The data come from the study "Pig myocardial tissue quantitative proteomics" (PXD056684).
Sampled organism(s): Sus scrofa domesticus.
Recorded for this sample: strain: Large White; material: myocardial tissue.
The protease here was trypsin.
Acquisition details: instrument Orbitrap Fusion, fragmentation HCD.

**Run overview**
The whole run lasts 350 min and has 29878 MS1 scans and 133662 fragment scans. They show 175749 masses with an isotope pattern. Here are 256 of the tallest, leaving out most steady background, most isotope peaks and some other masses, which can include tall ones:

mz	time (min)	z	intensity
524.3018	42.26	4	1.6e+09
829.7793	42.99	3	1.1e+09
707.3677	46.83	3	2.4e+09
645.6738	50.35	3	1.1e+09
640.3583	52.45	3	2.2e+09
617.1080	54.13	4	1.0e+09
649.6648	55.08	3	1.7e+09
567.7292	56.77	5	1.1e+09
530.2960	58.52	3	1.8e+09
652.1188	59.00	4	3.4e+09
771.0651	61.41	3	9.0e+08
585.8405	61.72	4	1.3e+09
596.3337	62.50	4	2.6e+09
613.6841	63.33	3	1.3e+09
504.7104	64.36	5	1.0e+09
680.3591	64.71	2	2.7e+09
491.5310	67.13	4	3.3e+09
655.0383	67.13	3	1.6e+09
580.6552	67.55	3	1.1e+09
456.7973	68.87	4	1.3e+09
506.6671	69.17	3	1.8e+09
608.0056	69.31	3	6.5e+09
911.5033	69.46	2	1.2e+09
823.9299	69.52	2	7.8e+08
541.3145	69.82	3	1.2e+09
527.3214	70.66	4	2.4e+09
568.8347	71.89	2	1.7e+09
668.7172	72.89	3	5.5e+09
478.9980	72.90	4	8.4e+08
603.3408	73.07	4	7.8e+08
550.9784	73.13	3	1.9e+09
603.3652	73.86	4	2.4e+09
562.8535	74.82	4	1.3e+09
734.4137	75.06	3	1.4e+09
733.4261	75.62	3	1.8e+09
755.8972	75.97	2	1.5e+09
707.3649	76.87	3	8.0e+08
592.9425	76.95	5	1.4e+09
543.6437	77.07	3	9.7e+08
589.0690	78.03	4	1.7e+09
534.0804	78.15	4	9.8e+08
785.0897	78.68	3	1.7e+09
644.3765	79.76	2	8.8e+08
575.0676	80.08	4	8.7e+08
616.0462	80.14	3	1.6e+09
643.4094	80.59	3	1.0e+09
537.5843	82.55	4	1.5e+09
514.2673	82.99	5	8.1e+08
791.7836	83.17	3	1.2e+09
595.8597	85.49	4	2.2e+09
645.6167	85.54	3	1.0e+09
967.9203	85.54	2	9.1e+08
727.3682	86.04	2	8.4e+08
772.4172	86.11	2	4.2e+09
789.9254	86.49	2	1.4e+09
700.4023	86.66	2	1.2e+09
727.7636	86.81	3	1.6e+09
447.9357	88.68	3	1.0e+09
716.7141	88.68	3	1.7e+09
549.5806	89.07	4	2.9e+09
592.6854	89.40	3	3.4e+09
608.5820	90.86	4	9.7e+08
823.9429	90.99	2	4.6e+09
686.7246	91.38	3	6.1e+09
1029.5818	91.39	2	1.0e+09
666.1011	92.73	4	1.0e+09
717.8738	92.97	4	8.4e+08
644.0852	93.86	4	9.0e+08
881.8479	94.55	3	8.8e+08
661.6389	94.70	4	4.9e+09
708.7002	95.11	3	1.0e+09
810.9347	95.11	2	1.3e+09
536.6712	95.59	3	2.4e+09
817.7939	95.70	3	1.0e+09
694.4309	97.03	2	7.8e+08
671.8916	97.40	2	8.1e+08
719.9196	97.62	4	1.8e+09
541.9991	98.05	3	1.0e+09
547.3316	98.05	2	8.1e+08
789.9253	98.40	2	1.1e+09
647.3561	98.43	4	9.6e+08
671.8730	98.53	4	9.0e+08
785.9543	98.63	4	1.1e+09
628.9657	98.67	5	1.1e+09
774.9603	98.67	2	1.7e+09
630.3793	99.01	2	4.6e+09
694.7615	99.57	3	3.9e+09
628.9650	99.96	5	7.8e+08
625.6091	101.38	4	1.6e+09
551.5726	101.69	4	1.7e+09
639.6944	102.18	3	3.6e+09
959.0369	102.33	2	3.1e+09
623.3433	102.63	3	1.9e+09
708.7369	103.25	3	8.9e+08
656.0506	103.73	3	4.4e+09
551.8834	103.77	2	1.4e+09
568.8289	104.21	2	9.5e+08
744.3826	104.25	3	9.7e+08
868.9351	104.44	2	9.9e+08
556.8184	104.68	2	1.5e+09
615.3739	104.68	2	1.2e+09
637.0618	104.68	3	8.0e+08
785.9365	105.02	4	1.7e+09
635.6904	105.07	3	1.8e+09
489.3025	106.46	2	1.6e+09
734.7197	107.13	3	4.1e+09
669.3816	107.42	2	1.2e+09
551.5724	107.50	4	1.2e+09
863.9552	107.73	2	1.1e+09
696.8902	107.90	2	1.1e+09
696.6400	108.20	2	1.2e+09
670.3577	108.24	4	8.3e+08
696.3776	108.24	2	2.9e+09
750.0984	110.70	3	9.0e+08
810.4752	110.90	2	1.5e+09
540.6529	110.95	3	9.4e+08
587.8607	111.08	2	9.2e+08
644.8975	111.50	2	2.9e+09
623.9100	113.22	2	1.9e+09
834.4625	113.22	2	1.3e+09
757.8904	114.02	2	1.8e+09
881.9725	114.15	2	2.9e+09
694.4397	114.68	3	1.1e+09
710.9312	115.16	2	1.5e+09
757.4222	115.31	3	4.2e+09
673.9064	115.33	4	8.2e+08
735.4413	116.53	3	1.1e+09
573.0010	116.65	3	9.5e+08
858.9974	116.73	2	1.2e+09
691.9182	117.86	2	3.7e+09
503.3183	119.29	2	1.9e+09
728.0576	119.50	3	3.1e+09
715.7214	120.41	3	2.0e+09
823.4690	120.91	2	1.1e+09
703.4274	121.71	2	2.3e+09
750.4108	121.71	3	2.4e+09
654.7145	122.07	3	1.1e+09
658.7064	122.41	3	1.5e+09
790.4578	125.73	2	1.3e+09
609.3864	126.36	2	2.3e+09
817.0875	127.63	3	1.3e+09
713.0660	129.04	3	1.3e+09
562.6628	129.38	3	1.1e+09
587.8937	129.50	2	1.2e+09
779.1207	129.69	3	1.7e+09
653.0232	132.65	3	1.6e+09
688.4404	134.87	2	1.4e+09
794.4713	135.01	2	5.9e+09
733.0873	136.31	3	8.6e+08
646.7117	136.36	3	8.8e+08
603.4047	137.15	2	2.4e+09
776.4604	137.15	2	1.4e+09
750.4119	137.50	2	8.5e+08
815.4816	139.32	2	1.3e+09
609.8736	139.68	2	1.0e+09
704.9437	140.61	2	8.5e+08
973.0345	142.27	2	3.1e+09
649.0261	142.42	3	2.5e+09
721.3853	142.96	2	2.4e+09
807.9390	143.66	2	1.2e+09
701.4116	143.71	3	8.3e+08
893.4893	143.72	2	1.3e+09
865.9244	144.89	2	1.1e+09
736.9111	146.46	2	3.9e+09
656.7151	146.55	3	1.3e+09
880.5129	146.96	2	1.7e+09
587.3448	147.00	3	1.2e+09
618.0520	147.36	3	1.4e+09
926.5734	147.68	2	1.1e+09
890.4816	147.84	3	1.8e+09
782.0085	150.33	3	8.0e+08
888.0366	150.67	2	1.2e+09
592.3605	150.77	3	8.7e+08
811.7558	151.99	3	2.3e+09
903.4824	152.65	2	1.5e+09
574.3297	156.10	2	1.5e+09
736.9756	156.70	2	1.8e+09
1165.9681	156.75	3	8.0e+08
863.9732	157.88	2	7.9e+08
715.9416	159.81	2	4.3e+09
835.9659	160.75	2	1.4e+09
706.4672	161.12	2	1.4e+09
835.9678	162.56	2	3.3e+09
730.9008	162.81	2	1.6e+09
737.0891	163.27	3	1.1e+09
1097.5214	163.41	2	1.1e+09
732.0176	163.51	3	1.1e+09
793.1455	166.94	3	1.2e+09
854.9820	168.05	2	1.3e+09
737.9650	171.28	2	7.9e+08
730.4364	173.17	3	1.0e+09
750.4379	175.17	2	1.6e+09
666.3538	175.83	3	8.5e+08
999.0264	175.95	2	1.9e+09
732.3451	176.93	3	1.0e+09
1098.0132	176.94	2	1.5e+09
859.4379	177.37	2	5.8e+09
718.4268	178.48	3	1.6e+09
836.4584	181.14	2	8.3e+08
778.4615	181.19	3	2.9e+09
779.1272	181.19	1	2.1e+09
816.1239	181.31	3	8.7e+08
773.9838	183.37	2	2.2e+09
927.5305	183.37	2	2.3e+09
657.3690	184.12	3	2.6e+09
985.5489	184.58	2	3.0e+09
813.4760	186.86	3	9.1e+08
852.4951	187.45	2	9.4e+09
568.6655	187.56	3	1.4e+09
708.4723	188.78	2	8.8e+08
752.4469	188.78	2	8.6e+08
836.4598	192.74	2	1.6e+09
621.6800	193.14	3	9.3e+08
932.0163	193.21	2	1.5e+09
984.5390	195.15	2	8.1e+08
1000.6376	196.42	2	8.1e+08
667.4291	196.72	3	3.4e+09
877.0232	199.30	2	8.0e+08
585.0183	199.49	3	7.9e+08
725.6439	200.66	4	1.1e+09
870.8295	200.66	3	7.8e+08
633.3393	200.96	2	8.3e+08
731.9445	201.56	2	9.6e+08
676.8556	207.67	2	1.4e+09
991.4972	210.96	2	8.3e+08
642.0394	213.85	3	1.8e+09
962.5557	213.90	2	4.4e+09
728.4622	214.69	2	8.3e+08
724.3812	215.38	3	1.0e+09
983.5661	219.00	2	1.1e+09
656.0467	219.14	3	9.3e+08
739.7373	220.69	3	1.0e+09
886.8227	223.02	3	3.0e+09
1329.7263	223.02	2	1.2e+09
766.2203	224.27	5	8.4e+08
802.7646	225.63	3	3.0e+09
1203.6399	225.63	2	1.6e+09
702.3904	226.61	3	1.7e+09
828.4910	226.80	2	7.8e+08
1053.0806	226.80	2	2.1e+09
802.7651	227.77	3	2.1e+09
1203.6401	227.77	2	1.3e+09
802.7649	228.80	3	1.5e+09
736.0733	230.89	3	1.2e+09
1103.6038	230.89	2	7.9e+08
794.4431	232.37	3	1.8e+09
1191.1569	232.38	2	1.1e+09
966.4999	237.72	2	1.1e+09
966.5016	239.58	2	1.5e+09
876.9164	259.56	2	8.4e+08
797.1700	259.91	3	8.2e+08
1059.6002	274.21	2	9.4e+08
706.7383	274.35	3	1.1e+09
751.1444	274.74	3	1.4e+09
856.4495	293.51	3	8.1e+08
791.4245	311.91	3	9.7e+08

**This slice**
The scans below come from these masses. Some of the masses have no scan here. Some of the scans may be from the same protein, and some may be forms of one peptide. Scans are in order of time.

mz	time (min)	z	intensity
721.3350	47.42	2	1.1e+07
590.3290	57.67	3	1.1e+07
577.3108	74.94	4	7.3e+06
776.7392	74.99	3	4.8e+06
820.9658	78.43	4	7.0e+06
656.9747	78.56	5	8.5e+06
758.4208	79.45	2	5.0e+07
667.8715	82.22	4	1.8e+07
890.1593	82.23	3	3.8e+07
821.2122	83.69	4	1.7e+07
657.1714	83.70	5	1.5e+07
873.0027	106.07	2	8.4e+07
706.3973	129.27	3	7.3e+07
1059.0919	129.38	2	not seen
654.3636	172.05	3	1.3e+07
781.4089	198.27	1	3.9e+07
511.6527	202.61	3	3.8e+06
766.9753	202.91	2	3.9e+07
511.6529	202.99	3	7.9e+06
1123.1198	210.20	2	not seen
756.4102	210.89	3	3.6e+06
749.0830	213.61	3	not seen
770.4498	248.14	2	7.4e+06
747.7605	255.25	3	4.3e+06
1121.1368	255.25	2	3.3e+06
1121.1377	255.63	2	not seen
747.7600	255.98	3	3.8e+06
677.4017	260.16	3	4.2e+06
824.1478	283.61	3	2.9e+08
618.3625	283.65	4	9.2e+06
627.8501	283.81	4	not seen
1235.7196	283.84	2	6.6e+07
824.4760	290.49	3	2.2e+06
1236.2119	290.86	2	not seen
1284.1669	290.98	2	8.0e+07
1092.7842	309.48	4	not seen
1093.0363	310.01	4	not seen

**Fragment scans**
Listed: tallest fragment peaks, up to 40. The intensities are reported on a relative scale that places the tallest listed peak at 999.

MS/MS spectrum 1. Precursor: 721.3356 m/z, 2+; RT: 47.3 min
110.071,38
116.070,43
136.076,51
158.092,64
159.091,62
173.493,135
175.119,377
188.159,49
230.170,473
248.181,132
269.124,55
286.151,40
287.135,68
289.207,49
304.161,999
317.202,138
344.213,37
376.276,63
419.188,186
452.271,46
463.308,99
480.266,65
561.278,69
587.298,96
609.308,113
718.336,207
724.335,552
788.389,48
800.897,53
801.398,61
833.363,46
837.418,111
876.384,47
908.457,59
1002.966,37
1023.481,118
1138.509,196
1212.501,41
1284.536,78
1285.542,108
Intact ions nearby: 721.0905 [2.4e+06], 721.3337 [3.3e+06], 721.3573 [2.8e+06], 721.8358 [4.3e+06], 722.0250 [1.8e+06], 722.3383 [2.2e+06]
Plausible peptides:
  (+229.16)-SYEDIADDER [near certain, 99%]
Source protein: Myomesin 2 (MYOM2, A0A8D1E6J6)
Fragment annotation: {"175.119": "y1", "304.161": "y2", "419.188": "y3", "718.336": "y6", "833.363": "y7", "317.202": "b1", "480.266": "b2", "609.308": "b3", "724.335": "b4", "837.418": "b5", "908.457": "b6", "1023.481": "b7", "1138.509": "b8", "158.092": "y1-NH3", "286.151": "y2-H2O", "287.135": "y2-NH3", "289.207": "a1", "452.271": "a2", "136.076": "immonium Y", "230.170": "intact tag"}

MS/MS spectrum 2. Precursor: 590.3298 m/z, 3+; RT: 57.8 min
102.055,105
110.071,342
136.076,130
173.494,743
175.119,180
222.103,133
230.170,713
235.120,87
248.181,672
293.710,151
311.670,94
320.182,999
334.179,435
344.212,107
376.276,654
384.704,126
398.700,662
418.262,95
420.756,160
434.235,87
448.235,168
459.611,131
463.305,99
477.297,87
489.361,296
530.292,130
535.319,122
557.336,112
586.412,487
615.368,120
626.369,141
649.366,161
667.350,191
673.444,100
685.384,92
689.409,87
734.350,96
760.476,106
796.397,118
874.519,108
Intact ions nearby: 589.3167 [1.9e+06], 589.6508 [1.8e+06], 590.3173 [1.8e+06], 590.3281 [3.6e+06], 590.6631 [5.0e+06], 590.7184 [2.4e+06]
Plausible peptides:
  (+229.16)-NWHEVNSSPLK(+229.16) [near certain, 99%]
Source protein: Myomesin 2 (MYOM2, A0A8D1E6J6)
Fragment annotation: {"376.276": "y1", "489.361": "y2", "586.412": "y3", "293.710": "y3++", "673.444": "y4", "760.476": "y5", "874.519": "y6", "344.212": "b1", "530.292": "b2", "667.350": "b3", "334.179": "b3++", "796.397": "b4", "398.700": "b4++", "448.235": "b5++", "102.055": "immonium E", "110.071": "immonium H", "230.170": "intact tag"}

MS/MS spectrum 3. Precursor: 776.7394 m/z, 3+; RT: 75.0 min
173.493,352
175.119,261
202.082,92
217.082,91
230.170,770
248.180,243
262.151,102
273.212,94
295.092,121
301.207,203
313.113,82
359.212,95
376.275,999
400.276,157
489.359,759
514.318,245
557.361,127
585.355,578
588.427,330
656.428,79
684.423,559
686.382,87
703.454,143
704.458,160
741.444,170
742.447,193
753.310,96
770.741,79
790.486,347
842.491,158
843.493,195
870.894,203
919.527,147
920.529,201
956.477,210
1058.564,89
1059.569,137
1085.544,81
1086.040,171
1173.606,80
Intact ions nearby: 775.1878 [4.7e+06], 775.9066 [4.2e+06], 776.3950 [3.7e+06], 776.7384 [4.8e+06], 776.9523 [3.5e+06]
Plausible peptides:
  (+229.16)-AVNAVGTSENSQESDVIK(+229.16) plus a sodium ion in place of a proton (+21.982 Da), site not determined [very likely, 90%]
Source protein: Myomesin 2 (MYOM2, A0A8D1E6J6)
Fragment annotation: {"376.275": "y1", "489.359": "y2", "588.427": "y3", "703.454": "y4", "790.486": "y5", "301.207": "b1", "400.276": "b2", "514.318": "b3", "585.355": "b4", "684.423": "b5", "741.444": "b6", "842.491": "b7", "1058.564": "b9", "273.212": "a1", "557.361": "a4", "656.428": "a5", "770.741": "prec-H2O+++", "202.082": "int(NS)", "217.082": "int(SE)", "230.170": "intact tag"}

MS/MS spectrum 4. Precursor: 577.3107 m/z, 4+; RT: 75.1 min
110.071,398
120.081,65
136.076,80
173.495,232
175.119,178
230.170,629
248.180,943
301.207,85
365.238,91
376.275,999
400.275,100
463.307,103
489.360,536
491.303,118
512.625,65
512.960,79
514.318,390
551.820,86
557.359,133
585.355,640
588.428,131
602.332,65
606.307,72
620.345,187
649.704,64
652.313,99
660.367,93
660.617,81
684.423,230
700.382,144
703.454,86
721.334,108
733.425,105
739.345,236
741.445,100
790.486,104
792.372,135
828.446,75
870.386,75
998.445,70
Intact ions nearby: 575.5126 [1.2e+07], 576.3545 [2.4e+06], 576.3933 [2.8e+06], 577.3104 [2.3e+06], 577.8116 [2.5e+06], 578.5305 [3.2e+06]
Relative to scan 3, the neutral mass is about 21.98 Da lighter. Recurring here: scan 3's b4, b5, b6, y1, y2, y3, y4 and y5.
Plausible peptides:
  (+229.16)-AVNAVGTSENSQESDVIK(+229.16) [near certain, 99%]
Source protein: Myomesin 2 (MYOM2, A0A8D1E6J6)
Fragment annotation: {"376.275": "y1", "489.360": "y2", "588.428": "y3", "703.454": "y4", "790.486": "y5", "301.207": "b1", "400.275": "b2", "514.318": "b3", "585.355": "b4", "684.423": "b5", "741.445": "b6", "557.359": "a4", "230.170": "intact tag"}

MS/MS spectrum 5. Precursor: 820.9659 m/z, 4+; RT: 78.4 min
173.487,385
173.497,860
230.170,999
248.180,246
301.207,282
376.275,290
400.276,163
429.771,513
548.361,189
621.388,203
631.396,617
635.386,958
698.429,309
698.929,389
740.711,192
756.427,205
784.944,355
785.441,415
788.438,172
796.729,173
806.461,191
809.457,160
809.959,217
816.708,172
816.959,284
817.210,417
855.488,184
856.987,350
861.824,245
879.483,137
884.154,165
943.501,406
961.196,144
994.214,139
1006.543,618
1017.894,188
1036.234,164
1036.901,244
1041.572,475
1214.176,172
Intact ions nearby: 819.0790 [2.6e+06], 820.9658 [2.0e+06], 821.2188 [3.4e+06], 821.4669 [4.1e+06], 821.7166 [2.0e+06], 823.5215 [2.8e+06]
Plausible peptides:
  (+229.16)-AVNANGVGK(+229.16)PSDTSEPVLVEARPGTK(+229.16) [very likely, 90%]
Source protein: Myomesin 2 (MYOM2, A0A8D1E6J6)
Fragment annotation: {"376.275": "y1", "631.396": "y4", "429.771": "y6++", "698.429": "y11++", "806.461": "y13++", "856.987": "y14++", "1006.543": "y17++", "809.457": "y19+++", "961.196": "y24+++", "994.214": "y25+++", "301.207": "b1", "400.276": "b2", "756.427": "b6", "855.488": "b7", "635.386": "b9++", "784.944": "b12++", "943.501": "b15++", "1041.572": "b17++", "884.154": "b22+++", "816.708": "prec-NH3++++", "230.170": "intact tag", "698.929": "y11++ M+1", "785.441": "b12++ M+1", "816.959": "prec-NH3++++ M+1", "817.210": "prec-NH3++++ M+2"}

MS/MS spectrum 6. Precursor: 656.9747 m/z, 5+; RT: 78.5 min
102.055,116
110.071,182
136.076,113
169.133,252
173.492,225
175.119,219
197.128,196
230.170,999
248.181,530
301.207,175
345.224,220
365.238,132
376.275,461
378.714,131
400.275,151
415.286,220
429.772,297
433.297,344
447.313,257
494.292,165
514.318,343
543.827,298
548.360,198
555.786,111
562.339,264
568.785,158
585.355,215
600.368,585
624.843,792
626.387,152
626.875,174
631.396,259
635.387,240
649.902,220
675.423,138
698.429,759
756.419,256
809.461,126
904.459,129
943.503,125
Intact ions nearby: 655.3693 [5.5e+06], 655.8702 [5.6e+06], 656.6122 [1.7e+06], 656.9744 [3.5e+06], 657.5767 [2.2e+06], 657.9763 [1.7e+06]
Same neutral mass as scan 5, in a different charge state and at about the same time. Shared peaks include that scan's b6, b9++, b15++, y1, y4, y6++, y11++ and y19+++.
Plausible peptides:
  (+229.16)-AVNANGVGK(+229.16)PSDTSEPVLVEARPGTK(+229.16) [near certain, 99%]
Source protein: Myomesin 2 (MYOM2, A0A8D1E6J6)
Fragment annotation: {"376.275": "y1", "631.396": "y4", "429.772": "y6++", "494.292": "y7++", "543.827": "y8++", "600.368": "y9++", "649.902": "y10++", "698.429": "y11++", "809.461": "y19+++", "301.207": "b1", "400.275": "b2", "514.318": "b3", "585.355": "b4", "756.419": "b6", "635.387": "b9++", "943.503": "b15++", "626.387": "b9-H2O++", "626.875": "b9-NH3++", "169.133": "int(PV-CO)", "197.128": "int(PV)", "415.286": "int(GK(+229.16))", "102.055": "immonium E", "230.170": "intact tag"}

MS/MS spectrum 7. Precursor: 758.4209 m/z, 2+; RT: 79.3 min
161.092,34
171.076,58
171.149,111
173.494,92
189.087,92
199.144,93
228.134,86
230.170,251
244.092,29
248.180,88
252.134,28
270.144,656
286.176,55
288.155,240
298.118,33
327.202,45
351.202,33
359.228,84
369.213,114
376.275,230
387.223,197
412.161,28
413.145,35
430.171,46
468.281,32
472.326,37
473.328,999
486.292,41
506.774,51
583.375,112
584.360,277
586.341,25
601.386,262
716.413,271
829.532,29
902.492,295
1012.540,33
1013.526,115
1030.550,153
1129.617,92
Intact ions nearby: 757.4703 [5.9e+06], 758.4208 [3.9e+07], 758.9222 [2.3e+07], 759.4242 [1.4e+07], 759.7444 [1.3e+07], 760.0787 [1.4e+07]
Plausible peptides:
  TSVVVQWDQPK(+229.16) [near certain, 99%]
Source protein: Myomesin 2 (MYOM2, A0A8D1E6J6)
Fragment annotation: {"376.275": "y1", "473.328": "y2", "601.386": "y3", "716.413": "y4", "902.492": "y5", "1030.550": "y6", "1129.617": "y7", "189.087": "b2", "288.155": "b3", "387.223": "b4", "486.292": "b5", "583.375": "y3-H2O", "584.360": "y3-NH3", "1012.540": "y6-H2O", "1013.526": "y6-NH3", "506.774": "y6-H2O++", "171.076": "b2-H2O", "270.144": "b3-H2O", "369.213": "b4-H2O", "468.281": "b5-H2O", "161.092": "a2", "359.228": "a4", "171.149": "int(VV-CO)", "199.144": "int(VV)", "228.134": "int(VQ)", "244.092": "int(DQ)", "286.176": "int(SVV)", "327.202": "int(VVQ)", "430.171": "int(QWD)", "230.170": "intact tag"}

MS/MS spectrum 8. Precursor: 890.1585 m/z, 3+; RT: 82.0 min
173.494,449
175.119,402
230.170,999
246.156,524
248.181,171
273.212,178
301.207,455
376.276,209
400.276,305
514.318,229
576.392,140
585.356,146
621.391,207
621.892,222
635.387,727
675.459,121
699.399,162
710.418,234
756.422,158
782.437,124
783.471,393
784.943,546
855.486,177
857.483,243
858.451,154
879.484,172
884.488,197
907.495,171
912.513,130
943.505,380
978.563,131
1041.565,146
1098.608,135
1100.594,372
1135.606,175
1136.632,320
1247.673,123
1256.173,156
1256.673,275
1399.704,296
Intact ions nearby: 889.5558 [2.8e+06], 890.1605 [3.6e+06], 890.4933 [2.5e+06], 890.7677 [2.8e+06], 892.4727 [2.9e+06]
Against scan 5, this peptide measures about 612.38 Da lighter. The peaks in common include scan 5's b1, b2, b6, b7, b9++, b12++, b15++ and b17++.
Plausible peptides:
  (+229.16)-AVNANGVGK(+229.16)PSDTSEPVLVEAR [near certain, 99%]
Source protein: Myomesin 2 (MYOM2, A0A8D1E6J6)
Fragment annotation: {"175.119": "y1", "246.156": "y2", "783.471": "y7", "1100.594": "y10", "1399.704": "y13", "907.495": "y15++", "301.207": "b1", "400.276": "b2", "514.318": "b3", "585.356": "b4", "699.399": "b5", "756.422": "b6", "855.486": "b7", "912.513": "b8", "635.387": "b9++", "784.943": "b12++", "943.505": "b15++", "1041.565": "b17++", "1247.673": "b21++", "273.212": "a1", "884.488": "prec-NH3+++", "230.170": "intact tag"}

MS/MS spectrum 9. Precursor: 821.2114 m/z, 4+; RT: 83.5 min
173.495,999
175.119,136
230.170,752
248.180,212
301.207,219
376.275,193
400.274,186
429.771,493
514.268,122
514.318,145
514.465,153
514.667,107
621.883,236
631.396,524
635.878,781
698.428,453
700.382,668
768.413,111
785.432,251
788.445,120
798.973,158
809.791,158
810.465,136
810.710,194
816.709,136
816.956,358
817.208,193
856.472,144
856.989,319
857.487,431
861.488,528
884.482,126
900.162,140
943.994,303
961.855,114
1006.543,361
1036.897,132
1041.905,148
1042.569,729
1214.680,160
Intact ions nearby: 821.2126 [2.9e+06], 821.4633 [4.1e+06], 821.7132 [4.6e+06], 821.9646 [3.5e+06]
Relative to scan 6, the neutral mass is about 0.98 Da heavier. The peaks in common include that scan's b1, b2, b3, y1, y4, y6++ and y11++. Shifted by that mass, divided by the ion's charge: that scan's b9++ to 635.878, b15++ to 943.994.
Plausible peptides:
  (+229.16)-AVNAN(+0.98)GVGK(+229.16)PSDTSEPVLVEARPGTK(+229.16) [very likely, 90%]
Source protein: Myomesin 2 (MYOM2, A0A8D1E6J6)
Fragment annotation: {"376.275": "y1", "631.396": "y4", "429.771": "y6++", "698.428": "y11++", "856.989": "y14++", "1006.543": "y17++", "861.488": "y21+++", "301.207": "b1", "400.274": "b2", "514.318": "b3", "700.382": "b5", "856.472": "b7", "635.878": "b9++", "785.432": "b12++", "943.994": "b15++", "884.482": "b22+++", "816.709": "prec-H2O++++", "816.956": "prec-NH3++++", "230.170": "intact tag", "817.208": "prec-NH3++++ M+1", "857.487": "y14++ M+1"}

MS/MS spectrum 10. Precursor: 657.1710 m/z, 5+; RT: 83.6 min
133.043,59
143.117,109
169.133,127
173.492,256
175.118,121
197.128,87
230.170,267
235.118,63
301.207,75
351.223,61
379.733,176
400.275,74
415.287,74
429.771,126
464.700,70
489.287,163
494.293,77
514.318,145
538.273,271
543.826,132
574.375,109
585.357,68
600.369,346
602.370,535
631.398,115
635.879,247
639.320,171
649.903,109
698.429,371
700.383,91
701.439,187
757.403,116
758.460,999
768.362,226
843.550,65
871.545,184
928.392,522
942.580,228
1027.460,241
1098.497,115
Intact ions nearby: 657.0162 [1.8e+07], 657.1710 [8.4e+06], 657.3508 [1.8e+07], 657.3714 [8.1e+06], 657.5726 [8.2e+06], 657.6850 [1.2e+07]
Same neutral mass as scan 9, at another charge and at about the same time. The peaks in common include that scan's b1, b2, b3, b5, b9++, y4, y6++ and y11++.
Plausible peptides:
  (+229.16)-AVNAN(+0.98)GVGK(+229.16)PSDTSEPVLVEARPGTK(+229.16) [near certain, 98%]
Source protein: Myomesin 2 (MYOM2, A0A8D1E6J6)
Fragment annotation: {"631.398": "y4", "429.771": "y6++", "494.293": "y7++", "543.826": "y8++", "600.369": "y9++", "649.903": "y10++", "698.429": "y11++", "301.207": "b1", "400.275": "b2", "514.318": "b3", "585.357": "b4", "700.383": "b5", "757.403": "b6", "635.879": "b9++", "230.170": "intact tag"}

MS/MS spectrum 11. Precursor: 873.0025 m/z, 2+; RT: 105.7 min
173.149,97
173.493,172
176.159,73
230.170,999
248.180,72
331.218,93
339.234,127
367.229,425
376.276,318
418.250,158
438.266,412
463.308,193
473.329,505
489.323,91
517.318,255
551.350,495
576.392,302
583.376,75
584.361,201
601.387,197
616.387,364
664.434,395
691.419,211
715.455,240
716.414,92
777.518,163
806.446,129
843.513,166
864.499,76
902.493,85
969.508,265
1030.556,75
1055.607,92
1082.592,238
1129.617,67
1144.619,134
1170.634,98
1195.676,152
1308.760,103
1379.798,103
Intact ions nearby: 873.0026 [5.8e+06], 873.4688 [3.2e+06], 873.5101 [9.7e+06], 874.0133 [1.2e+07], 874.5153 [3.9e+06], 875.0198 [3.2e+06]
Relative to scan 7, the neutral mass is about 229.16 Da heavier. Shared peaks include that scan's y1, y2, y3, y4, y5, y6 and y7. Shifted by that mass: scan 7's b2 to 418.250, b3 to 517.318, b4 to 616.387, b5 to 715.455.
Plausible peptides:
  (+229.16)-TSVVVQWDQPK(+229.16) [near certain, 99%]
Source protein: Myomesin 2 (MYOM2, A0A8D1E6J6)
Fragment annotation: {"376.276": "y1", "473.329": "y2", "601.387": "y3", "716.414": "y4", "902.493": "y5", "1030.556": "y6", "1129.617": "y7", "331.218": "b1", "418.250": "b2", "517.318": "b3", "616.387": "b4", "715.455": "b5", "843.513": "b6", "1144.619": "b8", "583.376": "y3-H2O", "584.361": "y3-NH3", "489.323": "a3", "230.170": "intact tag"}
Probable second peptide in the scan: (+229.16)-HALIIYDDLSK(+229.16), 2+, precursor 873.51. Ions: b2 438.266, y2 463.308, b3 551.350, y3 576.392, b4 664.434, y4 691.419, b5 777.518, y5 806.446, y6 969.508, b7 1055.607, y7 1082.592, b8 1170.634, y8 1195.676, y9 1308.760, y10 1379.798

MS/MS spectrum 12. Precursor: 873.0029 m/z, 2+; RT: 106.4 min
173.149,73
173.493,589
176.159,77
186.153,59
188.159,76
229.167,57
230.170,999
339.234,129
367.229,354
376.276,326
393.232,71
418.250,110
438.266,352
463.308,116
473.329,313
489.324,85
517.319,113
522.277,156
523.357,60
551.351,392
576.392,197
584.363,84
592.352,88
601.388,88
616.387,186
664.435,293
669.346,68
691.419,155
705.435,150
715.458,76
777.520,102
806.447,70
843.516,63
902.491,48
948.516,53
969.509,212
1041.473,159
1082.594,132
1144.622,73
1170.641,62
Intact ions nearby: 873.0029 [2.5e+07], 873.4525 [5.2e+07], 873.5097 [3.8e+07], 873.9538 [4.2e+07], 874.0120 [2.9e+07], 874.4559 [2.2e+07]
The same precursor as scan 11. The peaks in common include that scan's b4, b5, b6, b8, y1, y2, y3 and y5.
Plausible peptides:
  (+229.16)-TSVVVQWDQPK(+229.16) [near certain, 99%]
Source protein: Myomesin 2 (MYOM2, A0A8D1E6J6)
Fragment annotation: {"376.276": "y1", "473.329": "y2", "601.388": "y3", "902.491": "y5", "418.250": "b2", "517.319": "b3", "616.387": "b4", "715.458": "b5", "843.516": "b6", "1144.622": "b8", "584.363": "y3-NH3", "489.324": "a3", "230.170": "intact tag"}
Probable second peptide in the scan: (+229.16)-HALIIYDDLSK(+229.16), 2+, precursor 873.51. Ions: b2 438.266, y2 463.308, b3 551.351, y3 576.392, b4 664.435, y4 691.419, b5 777.520, y5 806.447, y6 969.509, y7 1082.594, b8 1170.641

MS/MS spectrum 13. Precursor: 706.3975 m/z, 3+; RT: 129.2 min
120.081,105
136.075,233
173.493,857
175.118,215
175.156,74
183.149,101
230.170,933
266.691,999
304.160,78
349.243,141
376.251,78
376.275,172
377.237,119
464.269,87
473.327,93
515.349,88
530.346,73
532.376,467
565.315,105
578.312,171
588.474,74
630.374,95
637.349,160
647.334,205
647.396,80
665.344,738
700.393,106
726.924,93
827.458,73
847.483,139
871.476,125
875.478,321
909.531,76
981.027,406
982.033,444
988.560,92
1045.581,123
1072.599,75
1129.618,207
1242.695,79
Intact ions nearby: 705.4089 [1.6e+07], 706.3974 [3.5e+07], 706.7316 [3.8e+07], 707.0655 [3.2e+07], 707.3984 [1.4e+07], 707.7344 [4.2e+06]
Plausible peptides:
  (+229.16)-FSGGSPILGYYVDK(+229.16)R [toss-up, 50%]
  (+229.16)-FSGGSPIIGYYVDK(+229.16)R [toss-up, 50%]
Source protein: Myomesin 2 (MYOM2, A0A8D1E6J6)
Fragment annotation (top candidate): {"175.118": "y1", "532.376": "y2", "266.691": "y2++", "647.396": "y3", "909.531": "y5", "1072.599": "y6", "1129.618": "y7", "565.315": "y7++", "1242.695": "y8", "726.924": "y10++", "827.458": "y13++", "377.237": "b1", "464.269": "b2", "578.312": "b4", "665.344": "b5", "875.478": "b7", "988.560": "b8", "1045.581": "b9", "515.349": "y2-NH3", "630.374": "y3-NH3", "647.334": "b5-H2O", "349.243": "a1", "637.349": "a5", "847.483": "a7", "700.393": "prec-H2O+++", "120.081": "immonium F", "136.075": "immonium Y", "230.170": "intact tag"}

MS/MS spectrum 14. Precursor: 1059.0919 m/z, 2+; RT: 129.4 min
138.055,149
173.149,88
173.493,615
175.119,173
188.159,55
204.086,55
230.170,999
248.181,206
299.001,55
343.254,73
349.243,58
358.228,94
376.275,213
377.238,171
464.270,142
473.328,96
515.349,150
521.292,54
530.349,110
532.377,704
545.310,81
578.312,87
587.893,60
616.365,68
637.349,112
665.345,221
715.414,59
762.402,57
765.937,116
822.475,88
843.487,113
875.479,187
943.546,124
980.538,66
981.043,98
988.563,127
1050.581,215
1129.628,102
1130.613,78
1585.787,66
Plausible peptides:
  (+229.16)-FSGGSPILGYYVDK(+229.16)R [toss-up, 50%]
  (+229.16)-FSGGSPIIGYYVDK(+229.16)R [toss-up, 50%]
Source protein: Myomesin 2 (MYOM2, A0A8D1E6J6)
Fragment annotation (top candidate): {"175.119": "y1", "532.377": "y2", "1129.628": "y7", "377.238": "b1", "464.270": "b2", "521.292": "b3", "578.312": "b4", "665.345": "b5", "762.402": "b6", "875.479": "b7", "988.563": "b8", "515.349": "y2-NH3", "349.243": "a1", "637.349": "a5", "1050.581": "prec-NH3++", "230.170": "intact tag"}

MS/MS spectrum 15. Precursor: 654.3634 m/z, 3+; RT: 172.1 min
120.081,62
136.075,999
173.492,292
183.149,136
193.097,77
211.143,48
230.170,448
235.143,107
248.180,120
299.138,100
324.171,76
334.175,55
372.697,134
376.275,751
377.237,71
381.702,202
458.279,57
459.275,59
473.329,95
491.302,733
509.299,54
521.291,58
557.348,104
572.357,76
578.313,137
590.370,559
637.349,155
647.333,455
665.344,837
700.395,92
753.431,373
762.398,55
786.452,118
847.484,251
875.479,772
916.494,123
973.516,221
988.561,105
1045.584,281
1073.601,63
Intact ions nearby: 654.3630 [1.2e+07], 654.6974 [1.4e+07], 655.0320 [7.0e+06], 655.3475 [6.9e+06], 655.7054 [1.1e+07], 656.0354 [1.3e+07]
Plausible peptides:
  (+229.16)-FSGGSPILGYYVDK(+229.16) [toss-up, 50%]
  (+229.16)-FSGGSPIIGYYVDK(+229.16) [toss-up, 50%]
Source protein: Myomesin 2 (MYOM2, A0A8D1E6J6)
Fragment annotation (top candidate): {"376.275": "y1", "491.302": "y2", "590.370": "y3", "753.431": "y4", "916.494": "y5", "973.516": "y6", "377.237": "b1", "521.291": "b3", "578.313": "b4", "665.344": "b5", "762.398": "b6", "875.479": "b7", "988.561": "b8", "1045.584": "b9", "572.357": "y3-H2O", "647.333": "b5-H2O", "637.349": "a5", "847.484": "a7", "183.149": "int(PI-CO)", "211.143": "int(PI)", "334.175": "int(LGY)", "120.081": "immonium F", "136.075": "immonium Y", "230.170": "intact tag"}

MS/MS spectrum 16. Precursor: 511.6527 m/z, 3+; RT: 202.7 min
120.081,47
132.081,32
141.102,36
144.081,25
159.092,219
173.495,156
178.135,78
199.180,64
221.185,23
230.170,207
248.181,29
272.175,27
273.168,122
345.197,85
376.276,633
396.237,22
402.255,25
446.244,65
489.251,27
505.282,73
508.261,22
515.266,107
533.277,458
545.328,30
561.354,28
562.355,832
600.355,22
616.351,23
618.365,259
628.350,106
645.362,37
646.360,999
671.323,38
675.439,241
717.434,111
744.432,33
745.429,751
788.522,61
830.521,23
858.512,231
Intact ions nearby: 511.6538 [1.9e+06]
Plausible peptides:
  (+229.16)-DTSLVLLWK(+229.16) [near certain, 99%]
Source protein: Myomesin 2 (MYOM2, A0A8D1E6J6)
Fragment annotation: {"376.276": "y1", "562.355": "y2", "675.439": "y3", "788.522": "y4", "345.197": "b1", "446.244": "b2", "533.277": "b3", "646.360": "b4", "745.429": "b5", "858.512": "b6", "545.328": "y2-NH3", "273.168": "y2-NH3++", "515.266": "b3-H2O", "628.350": "b4-H2O", "505.282": "a3", "618.365": "a4", "717.434": "a5", "830.521": "a6", "159.092": "immonium W", "230.170": "intact tag"}

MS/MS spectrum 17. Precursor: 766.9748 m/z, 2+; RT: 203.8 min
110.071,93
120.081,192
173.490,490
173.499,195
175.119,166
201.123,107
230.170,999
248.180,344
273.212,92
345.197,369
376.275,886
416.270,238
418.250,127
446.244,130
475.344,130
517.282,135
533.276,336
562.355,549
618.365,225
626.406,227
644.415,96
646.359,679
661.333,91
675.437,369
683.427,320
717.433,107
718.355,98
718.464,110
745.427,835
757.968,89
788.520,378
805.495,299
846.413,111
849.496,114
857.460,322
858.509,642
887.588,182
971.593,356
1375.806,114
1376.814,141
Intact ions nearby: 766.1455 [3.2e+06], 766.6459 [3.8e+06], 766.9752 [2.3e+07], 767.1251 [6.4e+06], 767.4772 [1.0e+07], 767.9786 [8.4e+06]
The same neutral mass as scan 16, at another charge. Shared peaks include scan 16's b3, b4, b5, b6, y1, y2, y3 and y4.
Plausible peptides:
  (+229.16)-DTSLVLLWK(+229.16) [near certain, 99%]
Source protein: Myomesin 2 (MYOM2, A0A8D1E6J6)
Fragment annotation: {"376.275": "y1", "562.355": "y2", "675.437": "y3", "788.520": "y4", "887.588": "y5", "345.197": "b1", "446.244": "b2", "533.276": "b3", "646.359": "b4", "745.427": "b5", "858.509": "b6", "971.593": "b7", "418.250": "a2", "618.365": "a4", "717.433": "a5", "757.968": "prec-H2O++", "201.123": "int(SL)", "230.170": "intact tag"}

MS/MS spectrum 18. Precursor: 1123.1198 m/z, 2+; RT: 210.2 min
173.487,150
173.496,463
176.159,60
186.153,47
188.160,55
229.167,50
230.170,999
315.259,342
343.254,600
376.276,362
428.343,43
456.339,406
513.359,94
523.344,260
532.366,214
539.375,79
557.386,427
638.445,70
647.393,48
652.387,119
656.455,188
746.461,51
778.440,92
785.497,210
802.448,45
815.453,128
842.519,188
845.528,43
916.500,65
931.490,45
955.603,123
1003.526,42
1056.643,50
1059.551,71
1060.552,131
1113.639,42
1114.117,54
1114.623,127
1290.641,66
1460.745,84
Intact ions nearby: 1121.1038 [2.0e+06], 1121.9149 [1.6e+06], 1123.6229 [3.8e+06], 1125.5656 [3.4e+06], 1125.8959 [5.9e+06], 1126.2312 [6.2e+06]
Plausible peptides:
  (+229.16)-ILTVEGLTEGSTYEFK(+229.16) [near certain, 99%]
Source protein: Myomesin 2 (MYOM2, A0A8D1E6J6)
Fragment annotation: {"376.276": "y1", "523.344": "y2", "652.387": "y3", "815.453": "y4", "916.500": "y5", "1003.526": "y6", "1060.552": "y7", "1290.641": "y9", "1460.745": "y11", "343.254": "b1", "456.339": "b2", "557.386": "b3", "656.455": "b4", "785.497": "b5", "842.519": "b6", "955.603": "b7", "1056.643": "b8", "539.375": "b3-H2O", "638.445": "b4-H2O", "315.259": "a1", "428.343": "a2", "1114.117": "prec-H2O++", "230.170": "intact tag", "1114.623": "prec-H2O++ M+1"}

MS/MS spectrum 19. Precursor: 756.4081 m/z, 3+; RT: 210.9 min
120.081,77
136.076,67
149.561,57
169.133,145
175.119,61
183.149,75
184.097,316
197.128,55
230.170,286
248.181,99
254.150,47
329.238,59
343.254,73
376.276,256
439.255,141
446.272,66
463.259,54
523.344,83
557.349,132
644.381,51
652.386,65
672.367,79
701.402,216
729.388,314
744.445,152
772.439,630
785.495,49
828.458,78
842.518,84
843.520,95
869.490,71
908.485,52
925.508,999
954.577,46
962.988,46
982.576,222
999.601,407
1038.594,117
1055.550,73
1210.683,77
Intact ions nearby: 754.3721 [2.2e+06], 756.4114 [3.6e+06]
Plausible peptides:
  (+229.16)-ILTVEGLTEGSTYEFK(+229.16) with a sodium ion in place of a proton (+21.982 Da); the site is not settled [toss-up, 40%]
Source protein: Myomesin 2 (MYOM2, A0A8D1E6J6), if the peptide is right
Fragment annotation: {"376.276": "y1", "523.344": "y2", "652.386": "y3", "962.988": "y15++", "343.254": "b1", "785.495": "b5", "842.518": "b6", "120.081": "immonium F", "136.076": "immonium Y", "230.170": "intact tag"}

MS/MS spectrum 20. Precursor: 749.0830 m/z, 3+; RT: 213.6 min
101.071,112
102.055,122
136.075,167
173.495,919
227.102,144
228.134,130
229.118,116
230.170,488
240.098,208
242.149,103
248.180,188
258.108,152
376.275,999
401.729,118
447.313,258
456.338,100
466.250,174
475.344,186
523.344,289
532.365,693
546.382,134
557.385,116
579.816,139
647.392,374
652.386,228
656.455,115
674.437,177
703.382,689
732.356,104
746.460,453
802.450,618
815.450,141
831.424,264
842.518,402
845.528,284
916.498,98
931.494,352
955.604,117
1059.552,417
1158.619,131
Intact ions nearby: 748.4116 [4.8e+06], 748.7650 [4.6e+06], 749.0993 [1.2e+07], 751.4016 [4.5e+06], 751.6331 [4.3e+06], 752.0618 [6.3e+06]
The same neutral mass as scan 18, at another charge, but 3 min later. The peaks in common include scan 18's b4, b6, b7, y1, y2, y3, y4 and y5.
Plausible peptides:
  (+229.16)-ILTVEGLTEGSTYEFK(+229.16) [near certain, 99%]
Source protein: Myomesin 2 (MYOM2, A0A8D1E6J6)
Fragment annotation: {"376.275": "y1", "523.344": "y2", "652.386": "y3", "815.450": "y4", "916.498": "y5", "456.338": "b2", "557.385": "b3", "656.455": "b4", "842.518": "b6", "955.604": "b7", "102.055": "immonium E", "136.075": "immonium Y", "230.170": "intact tag"}
Probable second peptide in the scan: (+229.16)-DLNC(+57.02)VPEIADTLGAVAK(+229.16), 3+, precursor 748.75. Ions: y2 447.313, y3 546.382, y5 674.437, b4 732.356, b5 831.424

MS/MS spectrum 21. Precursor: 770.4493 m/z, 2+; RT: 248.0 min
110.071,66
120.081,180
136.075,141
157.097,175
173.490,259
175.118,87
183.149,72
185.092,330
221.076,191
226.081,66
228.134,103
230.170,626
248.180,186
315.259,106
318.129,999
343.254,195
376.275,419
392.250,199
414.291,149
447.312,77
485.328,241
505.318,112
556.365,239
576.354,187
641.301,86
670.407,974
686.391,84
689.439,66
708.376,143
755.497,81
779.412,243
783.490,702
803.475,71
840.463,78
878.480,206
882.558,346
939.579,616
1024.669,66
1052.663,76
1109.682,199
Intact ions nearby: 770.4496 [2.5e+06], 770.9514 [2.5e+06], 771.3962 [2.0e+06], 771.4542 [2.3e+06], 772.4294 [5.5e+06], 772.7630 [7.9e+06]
Plausible peptides:
  (+229.16)-IAAANLVGIGLPSD [near certain, 99%]
Source protein: Myomesin 2 (MYOM2, A0A8D1E6J6)
Fragment annotation: {"221.076": "y2", "318.129": "y3", "343.254": "b1", "414.291": "b2", "485.328": "b3", "556.365": "b4", "670.407": "b5", "783.490": "b6", "882.558": "b7", "939.579": "b8", "1052.663": "b9", "1109.682": "b10", "315.259": "a1", "755.497": "a6", "1024.669": "a9", "157.097": "int(VG)", "185.092": "int(PS)", "228.134": "int(NL)", "230.170": "intact tag"}

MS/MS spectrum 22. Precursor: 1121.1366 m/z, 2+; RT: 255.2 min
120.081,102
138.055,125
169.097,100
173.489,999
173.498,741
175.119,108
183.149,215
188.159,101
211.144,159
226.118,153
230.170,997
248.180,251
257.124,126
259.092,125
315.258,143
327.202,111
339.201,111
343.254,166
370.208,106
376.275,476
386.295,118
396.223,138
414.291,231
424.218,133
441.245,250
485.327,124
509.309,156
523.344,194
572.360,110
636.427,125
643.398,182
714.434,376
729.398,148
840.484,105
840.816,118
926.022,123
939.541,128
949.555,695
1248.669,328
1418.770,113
Plausible peptides:
  IAAANLVGIGLPSDPSELFK(+229.16) [very likely, 90%]
Source protein: Myomesin 2 (MYOM2, A0A8D1E6J6)
Fragment annotation: {"376.275": "y1", "523.344": "y2", "636.427": "y3", "949.555": "y6", "1248.669": "y9", "1418.770": "y11", "327.202": "b4", "441.245": "b5", "424.218": "b5-NH3", "257.124": "int(AAN)", "370.208": "int(AANL)", "120.081": "immonium F", "230.170": "intact tag"}

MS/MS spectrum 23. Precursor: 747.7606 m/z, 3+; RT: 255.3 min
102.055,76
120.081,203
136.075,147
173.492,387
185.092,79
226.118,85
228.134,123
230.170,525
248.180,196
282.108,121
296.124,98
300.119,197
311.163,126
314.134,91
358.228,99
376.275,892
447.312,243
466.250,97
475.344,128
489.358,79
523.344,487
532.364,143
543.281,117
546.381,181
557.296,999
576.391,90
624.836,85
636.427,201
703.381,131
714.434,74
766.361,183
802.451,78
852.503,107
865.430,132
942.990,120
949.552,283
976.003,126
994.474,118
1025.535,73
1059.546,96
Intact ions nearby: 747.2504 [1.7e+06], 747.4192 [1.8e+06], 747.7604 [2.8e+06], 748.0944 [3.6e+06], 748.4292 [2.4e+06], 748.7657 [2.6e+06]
Same neutral mass as scan 22, at another charge and at about the same time. The peaks in common include that scan's y1, y2, y3 and y6.
Plausible peptides:
  IAAANLVGIGLPSDPSELFK(+229.16) [very likely, 90%]
Source protein: Myomesin 2 (MYOM2, A0A8D1E6J6)
Fragment annotation: {"376.275": "y1", "523.344": "y2", "636.427": "y3", "852.503": "y5", "949.552": "y6", "624.836": "y9++", "228.134": "int(GIG)", "282.108": "int(PSD-H2O)", "296.124": "int(PSE-H2O)", "300.119": "int(PSD)", "314.134": "int(PSE)", "102.055": "immonium E", "120.081": "immonium F", "230.170": "intact tag"}

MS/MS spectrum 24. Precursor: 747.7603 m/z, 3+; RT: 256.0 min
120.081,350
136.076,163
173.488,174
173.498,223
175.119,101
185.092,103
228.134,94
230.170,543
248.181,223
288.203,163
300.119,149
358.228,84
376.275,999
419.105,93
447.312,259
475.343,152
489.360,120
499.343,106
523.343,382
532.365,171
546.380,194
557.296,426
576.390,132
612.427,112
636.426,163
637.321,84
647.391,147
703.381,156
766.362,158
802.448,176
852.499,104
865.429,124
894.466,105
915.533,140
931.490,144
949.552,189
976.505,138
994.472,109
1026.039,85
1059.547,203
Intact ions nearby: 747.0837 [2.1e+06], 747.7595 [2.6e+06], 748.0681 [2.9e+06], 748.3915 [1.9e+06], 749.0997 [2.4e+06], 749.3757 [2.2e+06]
Same neutral mass as scan 22, at another charge. The peaks in common include that scan's y1, y2, y3 and y6.
Plausible peptides:
  IAAANLVGIGLPSDPSELFK(+229.16) [very likely, 90%]
Source protein: Myomesin 2 (MYOM2, A0A8D1E6J6)
Fragment annotation: {"376.275": "y1", "523.343": "y2", "636.426": "y3", "852.499": "y5", "949.552": "y6", "228.134": "int(GIG)", "300.119": "int(PSD)", "120.081": "immonium F", "230.170": "intact tag"}

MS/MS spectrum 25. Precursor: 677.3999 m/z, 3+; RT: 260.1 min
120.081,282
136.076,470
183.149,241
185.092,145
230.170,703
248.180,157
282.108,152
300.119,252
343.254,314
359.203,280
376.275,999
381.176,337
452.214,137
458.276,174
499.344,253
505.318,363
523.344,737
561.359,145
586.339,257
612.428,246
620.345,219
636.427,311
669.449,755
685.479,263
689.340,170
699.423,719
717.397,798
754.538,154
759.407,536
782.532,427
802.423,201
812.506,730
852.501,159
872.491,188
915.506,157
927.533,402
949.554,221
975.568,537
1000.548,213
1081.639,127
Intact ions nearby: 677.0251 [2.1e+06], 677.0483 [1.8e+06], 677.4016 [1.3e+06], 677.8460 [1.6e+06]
Compared with scan 22, this peptide measures about 211.08 Da lighter. The peaks in common include that scan's y1, y2, y3 and y6.
Plausible peptides:
  (+229.16)-LVGIGLPSDPSELFK(+229.16) [near certain, 99%]
Source protein: Myomesin 2 (MYOM2, A0A8D1E6J6)
Fragment annotation: {"376.275": "y1", "523.344": "y2", "636.427": "y3", "852.501": "y5", "949.554": "y6", "343.254": "b1", "499.344": "b3", "612.428": "b4", "669.449": "b5", "782.532": "b6", "1081.639": "b9", "754.538": "a6", "282.108": "int(PSD-H2O)", "300.119": "int(PSD)", "120.081": "immonium F", "230.170": "intact tag"}

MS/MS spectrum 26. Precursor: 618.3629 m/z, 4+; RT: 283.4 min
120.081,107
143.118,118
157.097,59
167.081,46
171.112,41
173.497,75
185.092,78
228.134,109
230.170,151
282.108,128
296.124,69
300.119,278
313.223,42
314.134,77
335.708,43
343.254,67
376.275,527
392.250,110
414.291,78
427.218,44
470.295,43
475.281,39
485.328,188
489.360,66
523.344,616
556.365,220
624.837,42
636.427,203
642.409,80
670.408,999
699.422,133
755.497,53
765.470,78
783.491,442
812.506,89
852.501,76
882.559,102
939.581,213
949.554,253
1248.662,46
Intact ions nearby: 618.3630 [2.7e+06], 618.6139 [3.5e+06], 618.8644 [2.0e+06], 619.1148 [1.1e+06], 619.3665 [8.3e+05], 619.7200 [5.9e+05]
Against scan 23, the neutral mass is about 229.16 Da heavier. Shared peaks include that scan's y1, y2, y3, y5, y6 and y9++.
Plausible peptides:
  (+229.16)-IAAANLVGIGLPSDPSELFK(+229.16) [near certain, 99%]
Source protein: Myomesin 2 (MYOM2, A0A8D1E6J6)
Fragment annotation: {"376.275": "y1", "523.344": "y2", "636.427": "y3", "765.470": "y4", "852.501": "y5", "949.554": "y6", "475.281": "y6++", "1248.662": "y9", "624.837": "y9++", "343.254": "b1", "414.291": "b2", "485.328": "b3", "556.365": "b4", "670.408": "b5", "783.491": "b6", "882.559": "b7", "939.581": "b8", "642.409": "a5", "755.497": "a6", "143.118": "int(GI-CO)", "157.097": "int(VG)", "167.081": "int(PS-H2O)", "171.112": "int(GI)", "185.092": "int(PS)", "228.134": "int(NL)", "282.108": "int(PSD-H2O)", "296.124": "int(PSE-H2O)", "300.119": "int(PSD)", "314.134": "int(PSE)", "427.218": "int(PSEL)", "120.081": "immonium F", "230.170": "intact tag"}

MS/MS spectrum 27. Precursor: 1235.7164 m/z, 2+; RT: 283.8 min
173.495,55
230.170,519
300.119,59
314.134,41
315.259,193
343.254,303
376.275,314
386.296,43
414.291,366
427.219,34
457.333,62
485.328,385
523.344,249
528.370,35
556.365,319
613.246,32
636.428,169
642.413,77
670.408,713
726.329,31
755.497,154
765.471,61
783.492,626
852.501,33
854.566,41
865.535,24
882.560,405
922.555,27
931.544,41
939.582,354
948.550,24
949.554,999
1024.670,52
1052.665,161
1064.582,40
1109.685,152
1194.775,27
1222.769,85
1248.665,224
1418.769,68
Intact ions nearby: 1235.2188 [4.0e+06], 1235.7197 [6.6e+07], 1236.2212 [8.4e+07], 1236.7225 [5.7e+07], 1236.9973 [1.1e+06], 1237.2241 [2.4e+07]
The same neutral mass as scan 26, in a different charge state and at about the same time. The peaks in common include scan 26's b8, y1, y2, y3, y4, y5, y6 and y9.
Plausible peptides:
  (+229.16)-IAAANLVGIGLPSDPSELFK(+229.16) [near certain, 99%]
Source protein: Myomesin 2 (MYOM2, A0A8D1E6J6)
Fragment annotation: {"376.275": "y1", "523.344": "y2", "636.428": "y3", "765.471": "y4", "852.501": "y5", "949.554": "y6", "1064.582": "y7", "1248.665": "y9", "1418.769": "y11", "343.254": "b1", "414.291": "b2", "485.328": "b3", "556.365": "b4", "670.408": "b5", "783.492": "b6", "882.560": "b7", "939.582": "b8", "1052.665": "b9", "1109.685": "b10", "1222.769": "b11", "931.544": "y6-H2O", "865.535": "b7-NH3", "922.555": "b8-NH3", "315.259": "a1", "386.296": "a2", "457.333": "a3", "528.370": "a4", "642.413": "a5", "755.497": "a6", "854.566": "a7", "1024.670": "a9", "1194.775": "a11", "300.119": "int(PSD)", "314.134": "int(PSE)", "427.219": "int(PSEL)", "613.246": "int(PSDPSE)", "230.170": "intact tag"}

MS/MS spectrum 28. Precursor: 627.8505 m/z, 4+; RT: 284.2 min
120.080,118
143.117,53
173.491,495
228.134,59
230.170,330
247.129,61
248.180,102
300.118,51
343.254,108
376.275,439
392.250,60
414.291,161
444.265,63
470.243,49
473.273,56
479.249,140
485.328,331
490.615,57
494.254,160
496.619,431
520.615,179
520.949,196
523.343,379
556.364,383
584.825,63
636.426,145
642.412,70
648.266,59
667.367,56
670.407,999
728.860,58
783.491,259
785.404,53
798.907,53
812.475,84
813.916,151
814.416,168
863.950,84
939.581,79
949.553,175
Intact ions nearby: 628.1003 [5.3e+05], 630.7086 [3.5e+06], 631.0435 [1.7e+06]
Compared with scan 26, this peptide measures about 37.95 Da heavier. Recurring here: that scan's b4, b5, b6, b8, y1, y2, y3 and y6.
Plausible peptides:
  (+229.16)-IAAANLVGIGLPSDPSELFK(+229.16) and a calcium ion in place of two protons (+37.947 Da), position not fixed by the fragments [very likely, 90%]
Source protein: Myomesin 2 (MYOM2, A0A8D1E6J6)
Fragment annotation: {"376.275": "y1", "523.343": "y2", "636.426": "y3", "949.553": "y6", "728.860": "y11++", "785.404": "y12++", "813.916": "y13++", "343.254": "b1", "414.291": "b2", "485.328": "b3", "556.364": "b4", "670.407": "b5", "783.491": "b6", "939.581": "b8", "642.412": "a5", "228.134": "int(NL)", "120.080": "immonium F", "230.170": "intact tag", "814.416": "y13++ M+1"}

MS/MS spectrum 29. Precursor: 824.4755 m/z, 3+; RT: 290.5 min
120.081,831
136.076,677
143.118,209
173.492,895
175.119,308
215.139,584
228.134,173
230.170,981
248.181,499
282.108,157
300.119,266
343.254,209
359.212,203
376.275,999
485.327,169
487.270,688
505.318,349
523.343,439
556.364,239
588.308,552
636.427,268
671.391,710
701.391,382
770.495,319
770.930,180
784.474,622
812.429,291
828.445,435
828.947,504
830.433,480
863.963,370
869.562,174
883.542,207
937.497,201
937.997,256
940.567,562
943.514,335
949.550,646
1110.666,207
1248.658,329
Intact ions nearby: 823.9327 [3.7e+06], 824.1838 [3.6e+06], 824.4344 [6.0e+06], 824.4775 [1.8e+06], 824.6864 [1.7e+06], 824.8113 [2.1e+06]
Relative to scan 26, the neutral mass is about 0.98 Da heavier. Shared peaks include scan 26's b1, b3, b4, y1, y2, y3, y6 and y9. Moved by the same mass: scan 26's b5 to 671.391, b6 to 784.474, b7 to 883.542, b8 to 940.567.
Plausible peptides:
  (+229.16)-IAAAN(+0.98)LVGIGLPSDPSELFK(+229.16) [near certain, 99%]
Source protein: Myomesin 2 (MYOM2, A0A8D1E6J6)
Fragment annotation: {"376.275": "y1", "523.343": "y2", "636.427": "y3", "949.550": "y6", "1248.658": "y9", "343.254": "b1", "485.327": "b3", "556.364": "b4", "671.391": "b5", "784.474": "b6", "883.542": "b7", "940.567": "b8", "1110.666": "b10", "228.134": "int(GIG)", "282.108": "int(PSD-H2O)", "300.119": "int(PSD)", "120.081": "immonium F", "230.170": "intact tag"}

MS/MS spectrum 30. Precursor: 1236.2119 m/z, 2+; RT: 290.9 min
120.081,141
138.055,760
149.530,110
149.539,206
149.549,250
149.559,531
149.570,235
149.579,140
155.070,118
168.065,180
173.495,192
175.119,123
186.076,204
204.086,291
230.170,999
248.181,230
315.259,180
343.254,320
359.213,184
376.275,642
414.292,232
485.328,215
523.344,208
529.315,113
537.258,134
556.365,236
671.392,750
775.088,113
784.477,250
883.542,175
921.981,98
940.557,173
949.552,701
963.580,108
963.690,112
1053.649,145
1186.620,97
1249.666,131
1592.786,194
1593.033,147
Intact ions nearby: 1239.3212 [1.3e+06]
The same neutral mass as scan 29, at another charge and at about the same time. Shared peaks include scan 29's b4, b5, b6, b7, b8, y1, y2 and y6.
Plausible peptides:
  (+229.16)-IAAAN(+0.98)LVGIGLPSDPSELFK(+229.16) [near certain, 99%]
Source protein: Myomesin 2 (MYOM2, A0A8D1E6J6)
Fragment annotation: {"376.275": "y1", "523.344": "y2", "949.552": "y6", "343.254": "b1", "414.292": "b2", "485.328": "b3", "556.365": "b4", "671.392": "b5", "784.477": "b6", "883.542": "b7", "940.557": "b8", "1053.649": "b9", "315.259": "a1", "120.081": "immonium F", "230.170": "intact tag"}

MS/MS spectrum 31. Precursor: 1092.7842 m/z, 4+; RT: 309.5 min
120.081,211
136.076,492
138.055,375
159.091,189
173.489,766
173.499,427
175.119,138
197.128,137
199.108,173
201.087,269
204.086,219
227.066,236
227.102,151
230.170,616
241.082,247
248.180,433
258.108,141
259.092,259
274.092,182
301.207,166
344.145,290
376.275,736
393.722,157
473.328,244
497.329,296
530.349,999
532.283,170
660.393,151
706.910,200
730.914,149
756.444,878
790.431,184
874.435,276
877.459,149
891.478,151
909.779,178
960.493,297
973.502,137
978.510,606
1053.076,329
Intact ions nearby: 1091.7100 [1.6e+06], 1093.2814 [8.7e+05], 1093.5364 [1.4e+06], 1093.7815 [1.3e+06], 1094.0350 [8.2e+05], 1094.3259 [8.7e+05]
Plausible peptides:
  (+229.16)-APVYSGSSPVSGYFVDFK(+229.16)EEDSGEWNTVNEVATANR with an M+1 precursor [very likely, 90%]
Source protein: Myomesin 2 (MYOM2, A0A8D1E6J6)
Fragment annotation: {"175.119": "y1", "532.283": "y5", "874.435": "y8", "973.502": "y9", "301.207": "b1", "497.329": "b3", "660.393": "b4", "891.478": "b7", "978.510": "b8", "960.493": "b8-H2O", "120.081": "immonium F", "136.076": "immonium Y", "159.091": "immonium W", "230.170": "intact tag"}

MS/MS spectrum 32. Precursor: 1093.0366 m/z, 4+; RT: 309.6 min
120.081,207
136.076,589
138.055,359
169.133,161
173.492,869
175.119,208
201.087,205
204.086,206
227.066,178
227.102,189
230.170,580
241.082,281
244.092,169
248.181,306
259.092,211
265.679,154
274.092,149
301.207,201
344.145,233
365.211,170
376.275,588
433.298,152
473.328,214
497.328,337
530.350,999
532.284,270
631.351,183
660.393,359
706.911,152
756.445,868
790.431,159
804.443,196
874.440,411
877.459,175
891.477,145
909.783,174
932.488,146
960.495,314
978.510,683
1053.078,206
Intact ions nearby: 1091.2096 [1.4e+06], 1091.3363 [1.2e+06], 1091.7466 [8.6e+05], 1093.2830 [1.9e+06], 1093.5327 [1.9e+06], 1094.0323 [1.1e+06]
Plausible peptides:
  (+229.16)-APVYSGSSPVSGYFVDFK(+229.16)EEDSGEWNTVNEVATANR with an M+2 precursor [very likely, 90%]
Source protein: Myomesin 2 (MYOM2, A0A8D1E6J6)
Fragment annotation: {"175.119": "y1", "532.284": "y5", "631.351": "y6", "874.440": "y8", "301.207": "b1", "497.328": "b3", "660.393": "b4", "804.443": "b6", "891.477": "b7", "978.510": "b8", "960.495": "b8-H2O", "120.081": "immonium F", "136.076": "immonium Y", "230.170": "intact tag"}

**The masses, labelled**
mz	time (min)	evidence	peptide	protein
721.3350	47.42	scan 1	(+229.16)-SYEDIADDER	MYOM2
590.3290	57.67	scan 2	(+229.16)-NWHEVNSSPLK(+229.16)	MYOM2
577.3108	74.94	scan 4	(+229.16)-AVNAVGTSENSQESDVIK(+229.16)	MYOM2
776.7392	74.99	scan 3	(+229.16)-AVNAVGTSENSQESDVIK(+229.16) plus a sodium ion in place of a proton (+21.982 Da), site not determined	MYOM2
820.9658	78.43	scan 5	(+229.16)-AVNANGVGK(+229.16)PSDTSEPVLVEARPGTK(+229.16)	MYOM2
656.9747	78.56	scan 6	(+229.16)-AVNANGVGK(+229.16)PSDTSEPVLVEARPGTK(+229.16)	MYOM2
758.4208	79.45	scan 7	TSVVVQWDQPK(+229.16)	MYOM2
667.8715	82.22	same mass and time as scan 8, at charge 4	(+229.16)-AVNANGVGK(+229.16)PSDTSEPVLVEAR	MYOM2
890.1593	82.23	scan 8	(+229.16)-AVNANGVGK(+229.16)PSDTSEPVLVEAR	MYOM2
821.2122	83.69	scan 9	(+229.16)-AVNAN(+0.98)GVGK(+229.16)PSDTSEPVLVEARPGTK(+229.16)	MYOM2
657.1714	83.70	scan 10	(+229.16)-AVNAN(+0.98)GVGK(+229.16)PSDTSEPVLVEARPGTK(+229.16)	MYOM2
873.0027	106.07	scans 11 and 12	(+229.16)-TSVVVQWDQPK(+229.16)	MYOM2
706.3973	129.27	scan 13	(+229.16)-FSGGSPILGYYVDK(+229.16)R (I or L uncertain)	MYOM2
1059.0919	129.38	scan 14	(+229.16)-FSGGSPILGYYVDK(+229.16)R (I or L uncertain)	MYOM2
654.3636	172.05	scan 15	(+229.16)-FSGGSPILGYYVDK(+229.16) (I or L uncertain)	MYOM2
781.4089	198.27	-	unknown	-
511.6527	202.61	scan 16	(+229.16)-DTSLVLLWK(+229.16)	MYOM2
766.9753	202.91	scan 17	(+229.16)-DTSLVLLWK(+229.16)	MYOM2
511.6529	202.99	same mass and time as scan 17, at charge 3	(+229.16)-DTSLVLLWK(+229.16)	MYOM2
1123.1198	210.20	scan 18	(+229.16)-ILTVEGLTEGSTYEFK(+229.16)	MYOM2
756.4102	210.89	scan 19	(+229.16)-ILTVEGLTEGSTYEFK(+229.16) + a sodium ion in place of a proton (+21.982 Da) (site open) (only a guess)	MYOM2, if the peptide is right
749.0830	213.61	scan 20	(+229.16)-ILTVEGLTEGSTYEFK(+229.16)	MYOM2
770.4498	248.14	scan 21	(+229.16)-IAAANLVGIGLPSD	MYOM2
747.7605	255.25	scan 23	IAAANLVGIGLPSDPSELFK(+229.16)	MYOM2
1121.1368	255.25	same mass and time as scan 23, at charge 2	IAAANLVGIGLPSDPSELFK(+229.16)	MYOM2
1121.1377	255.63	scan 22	IAAANLVGIGLPSDPSELFK(+229.16)	MYOM2
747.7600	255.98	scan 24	IAAANLVGIGLPSDPSELFK(+229.16)	MYOM2
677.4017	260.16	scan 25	(+229.16)-LVGIGLPSDPSELFK(+229.16)	MYOM2
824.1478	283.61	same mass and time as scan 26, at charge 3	(+229.16)-IAAANLVGIGLPSDPSELFK(+229.16)	MYOM2
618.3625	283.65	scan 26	(+229.16)-IAAANLVGIGLPSDPSELFK(+229.16)	MYOM2
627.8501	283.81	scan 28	(+229.16)-IAAANLVGIGLPSDPSELFK(+229.16), carrying a calcium ion in place of two protons (+37.947 Da) at an undetermined site	MYOM2
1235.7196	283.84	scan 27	(+229.16)-IAAANLVGIGLPSDPSELFK(+229.16)	MYOM2
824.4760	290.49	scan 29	(+229.16)-IAAAN(+0.98)LVGIGLPSDPSELFK(+229.16)	MYOM2
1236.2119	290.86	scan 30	(+229.16)-IAAAN(+0.98)LVGIGLPSDPSELFK(+229.16)	MYOM2
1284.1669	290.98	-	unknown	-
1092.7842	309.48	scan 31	(+229.16)-APVYSGSSPVSGYFVDFK(+229.16)EEDSGEWNTVNEVATANR with an M+1 precursor	MYOM2
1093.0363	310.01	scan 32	(+229.16)-APVYSGSSPVSGYFVDFK(+229.16)EEDSGEWNTVNEVATANR with an M+2 precursor	MYOM2

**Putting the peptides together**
- Scans 1, 2, 3, 4, 5, 6, 7, 8, 9, 10, 11, 12, 13, 14, 15, 16, 17, 18, 20, 21, 22, 23, 24, 25, 26, 27, 28, 29, 30, 31 and 32: 14 peptides of Myomesin 2 (MYOM2, A0A8D1E6J6). These scans cover residues 648-658, 708-725, 758-772, 778-788, 791-826, 848-892, 911-936 and 968-977 of its 1484 residues. Scan 19 may belong here too.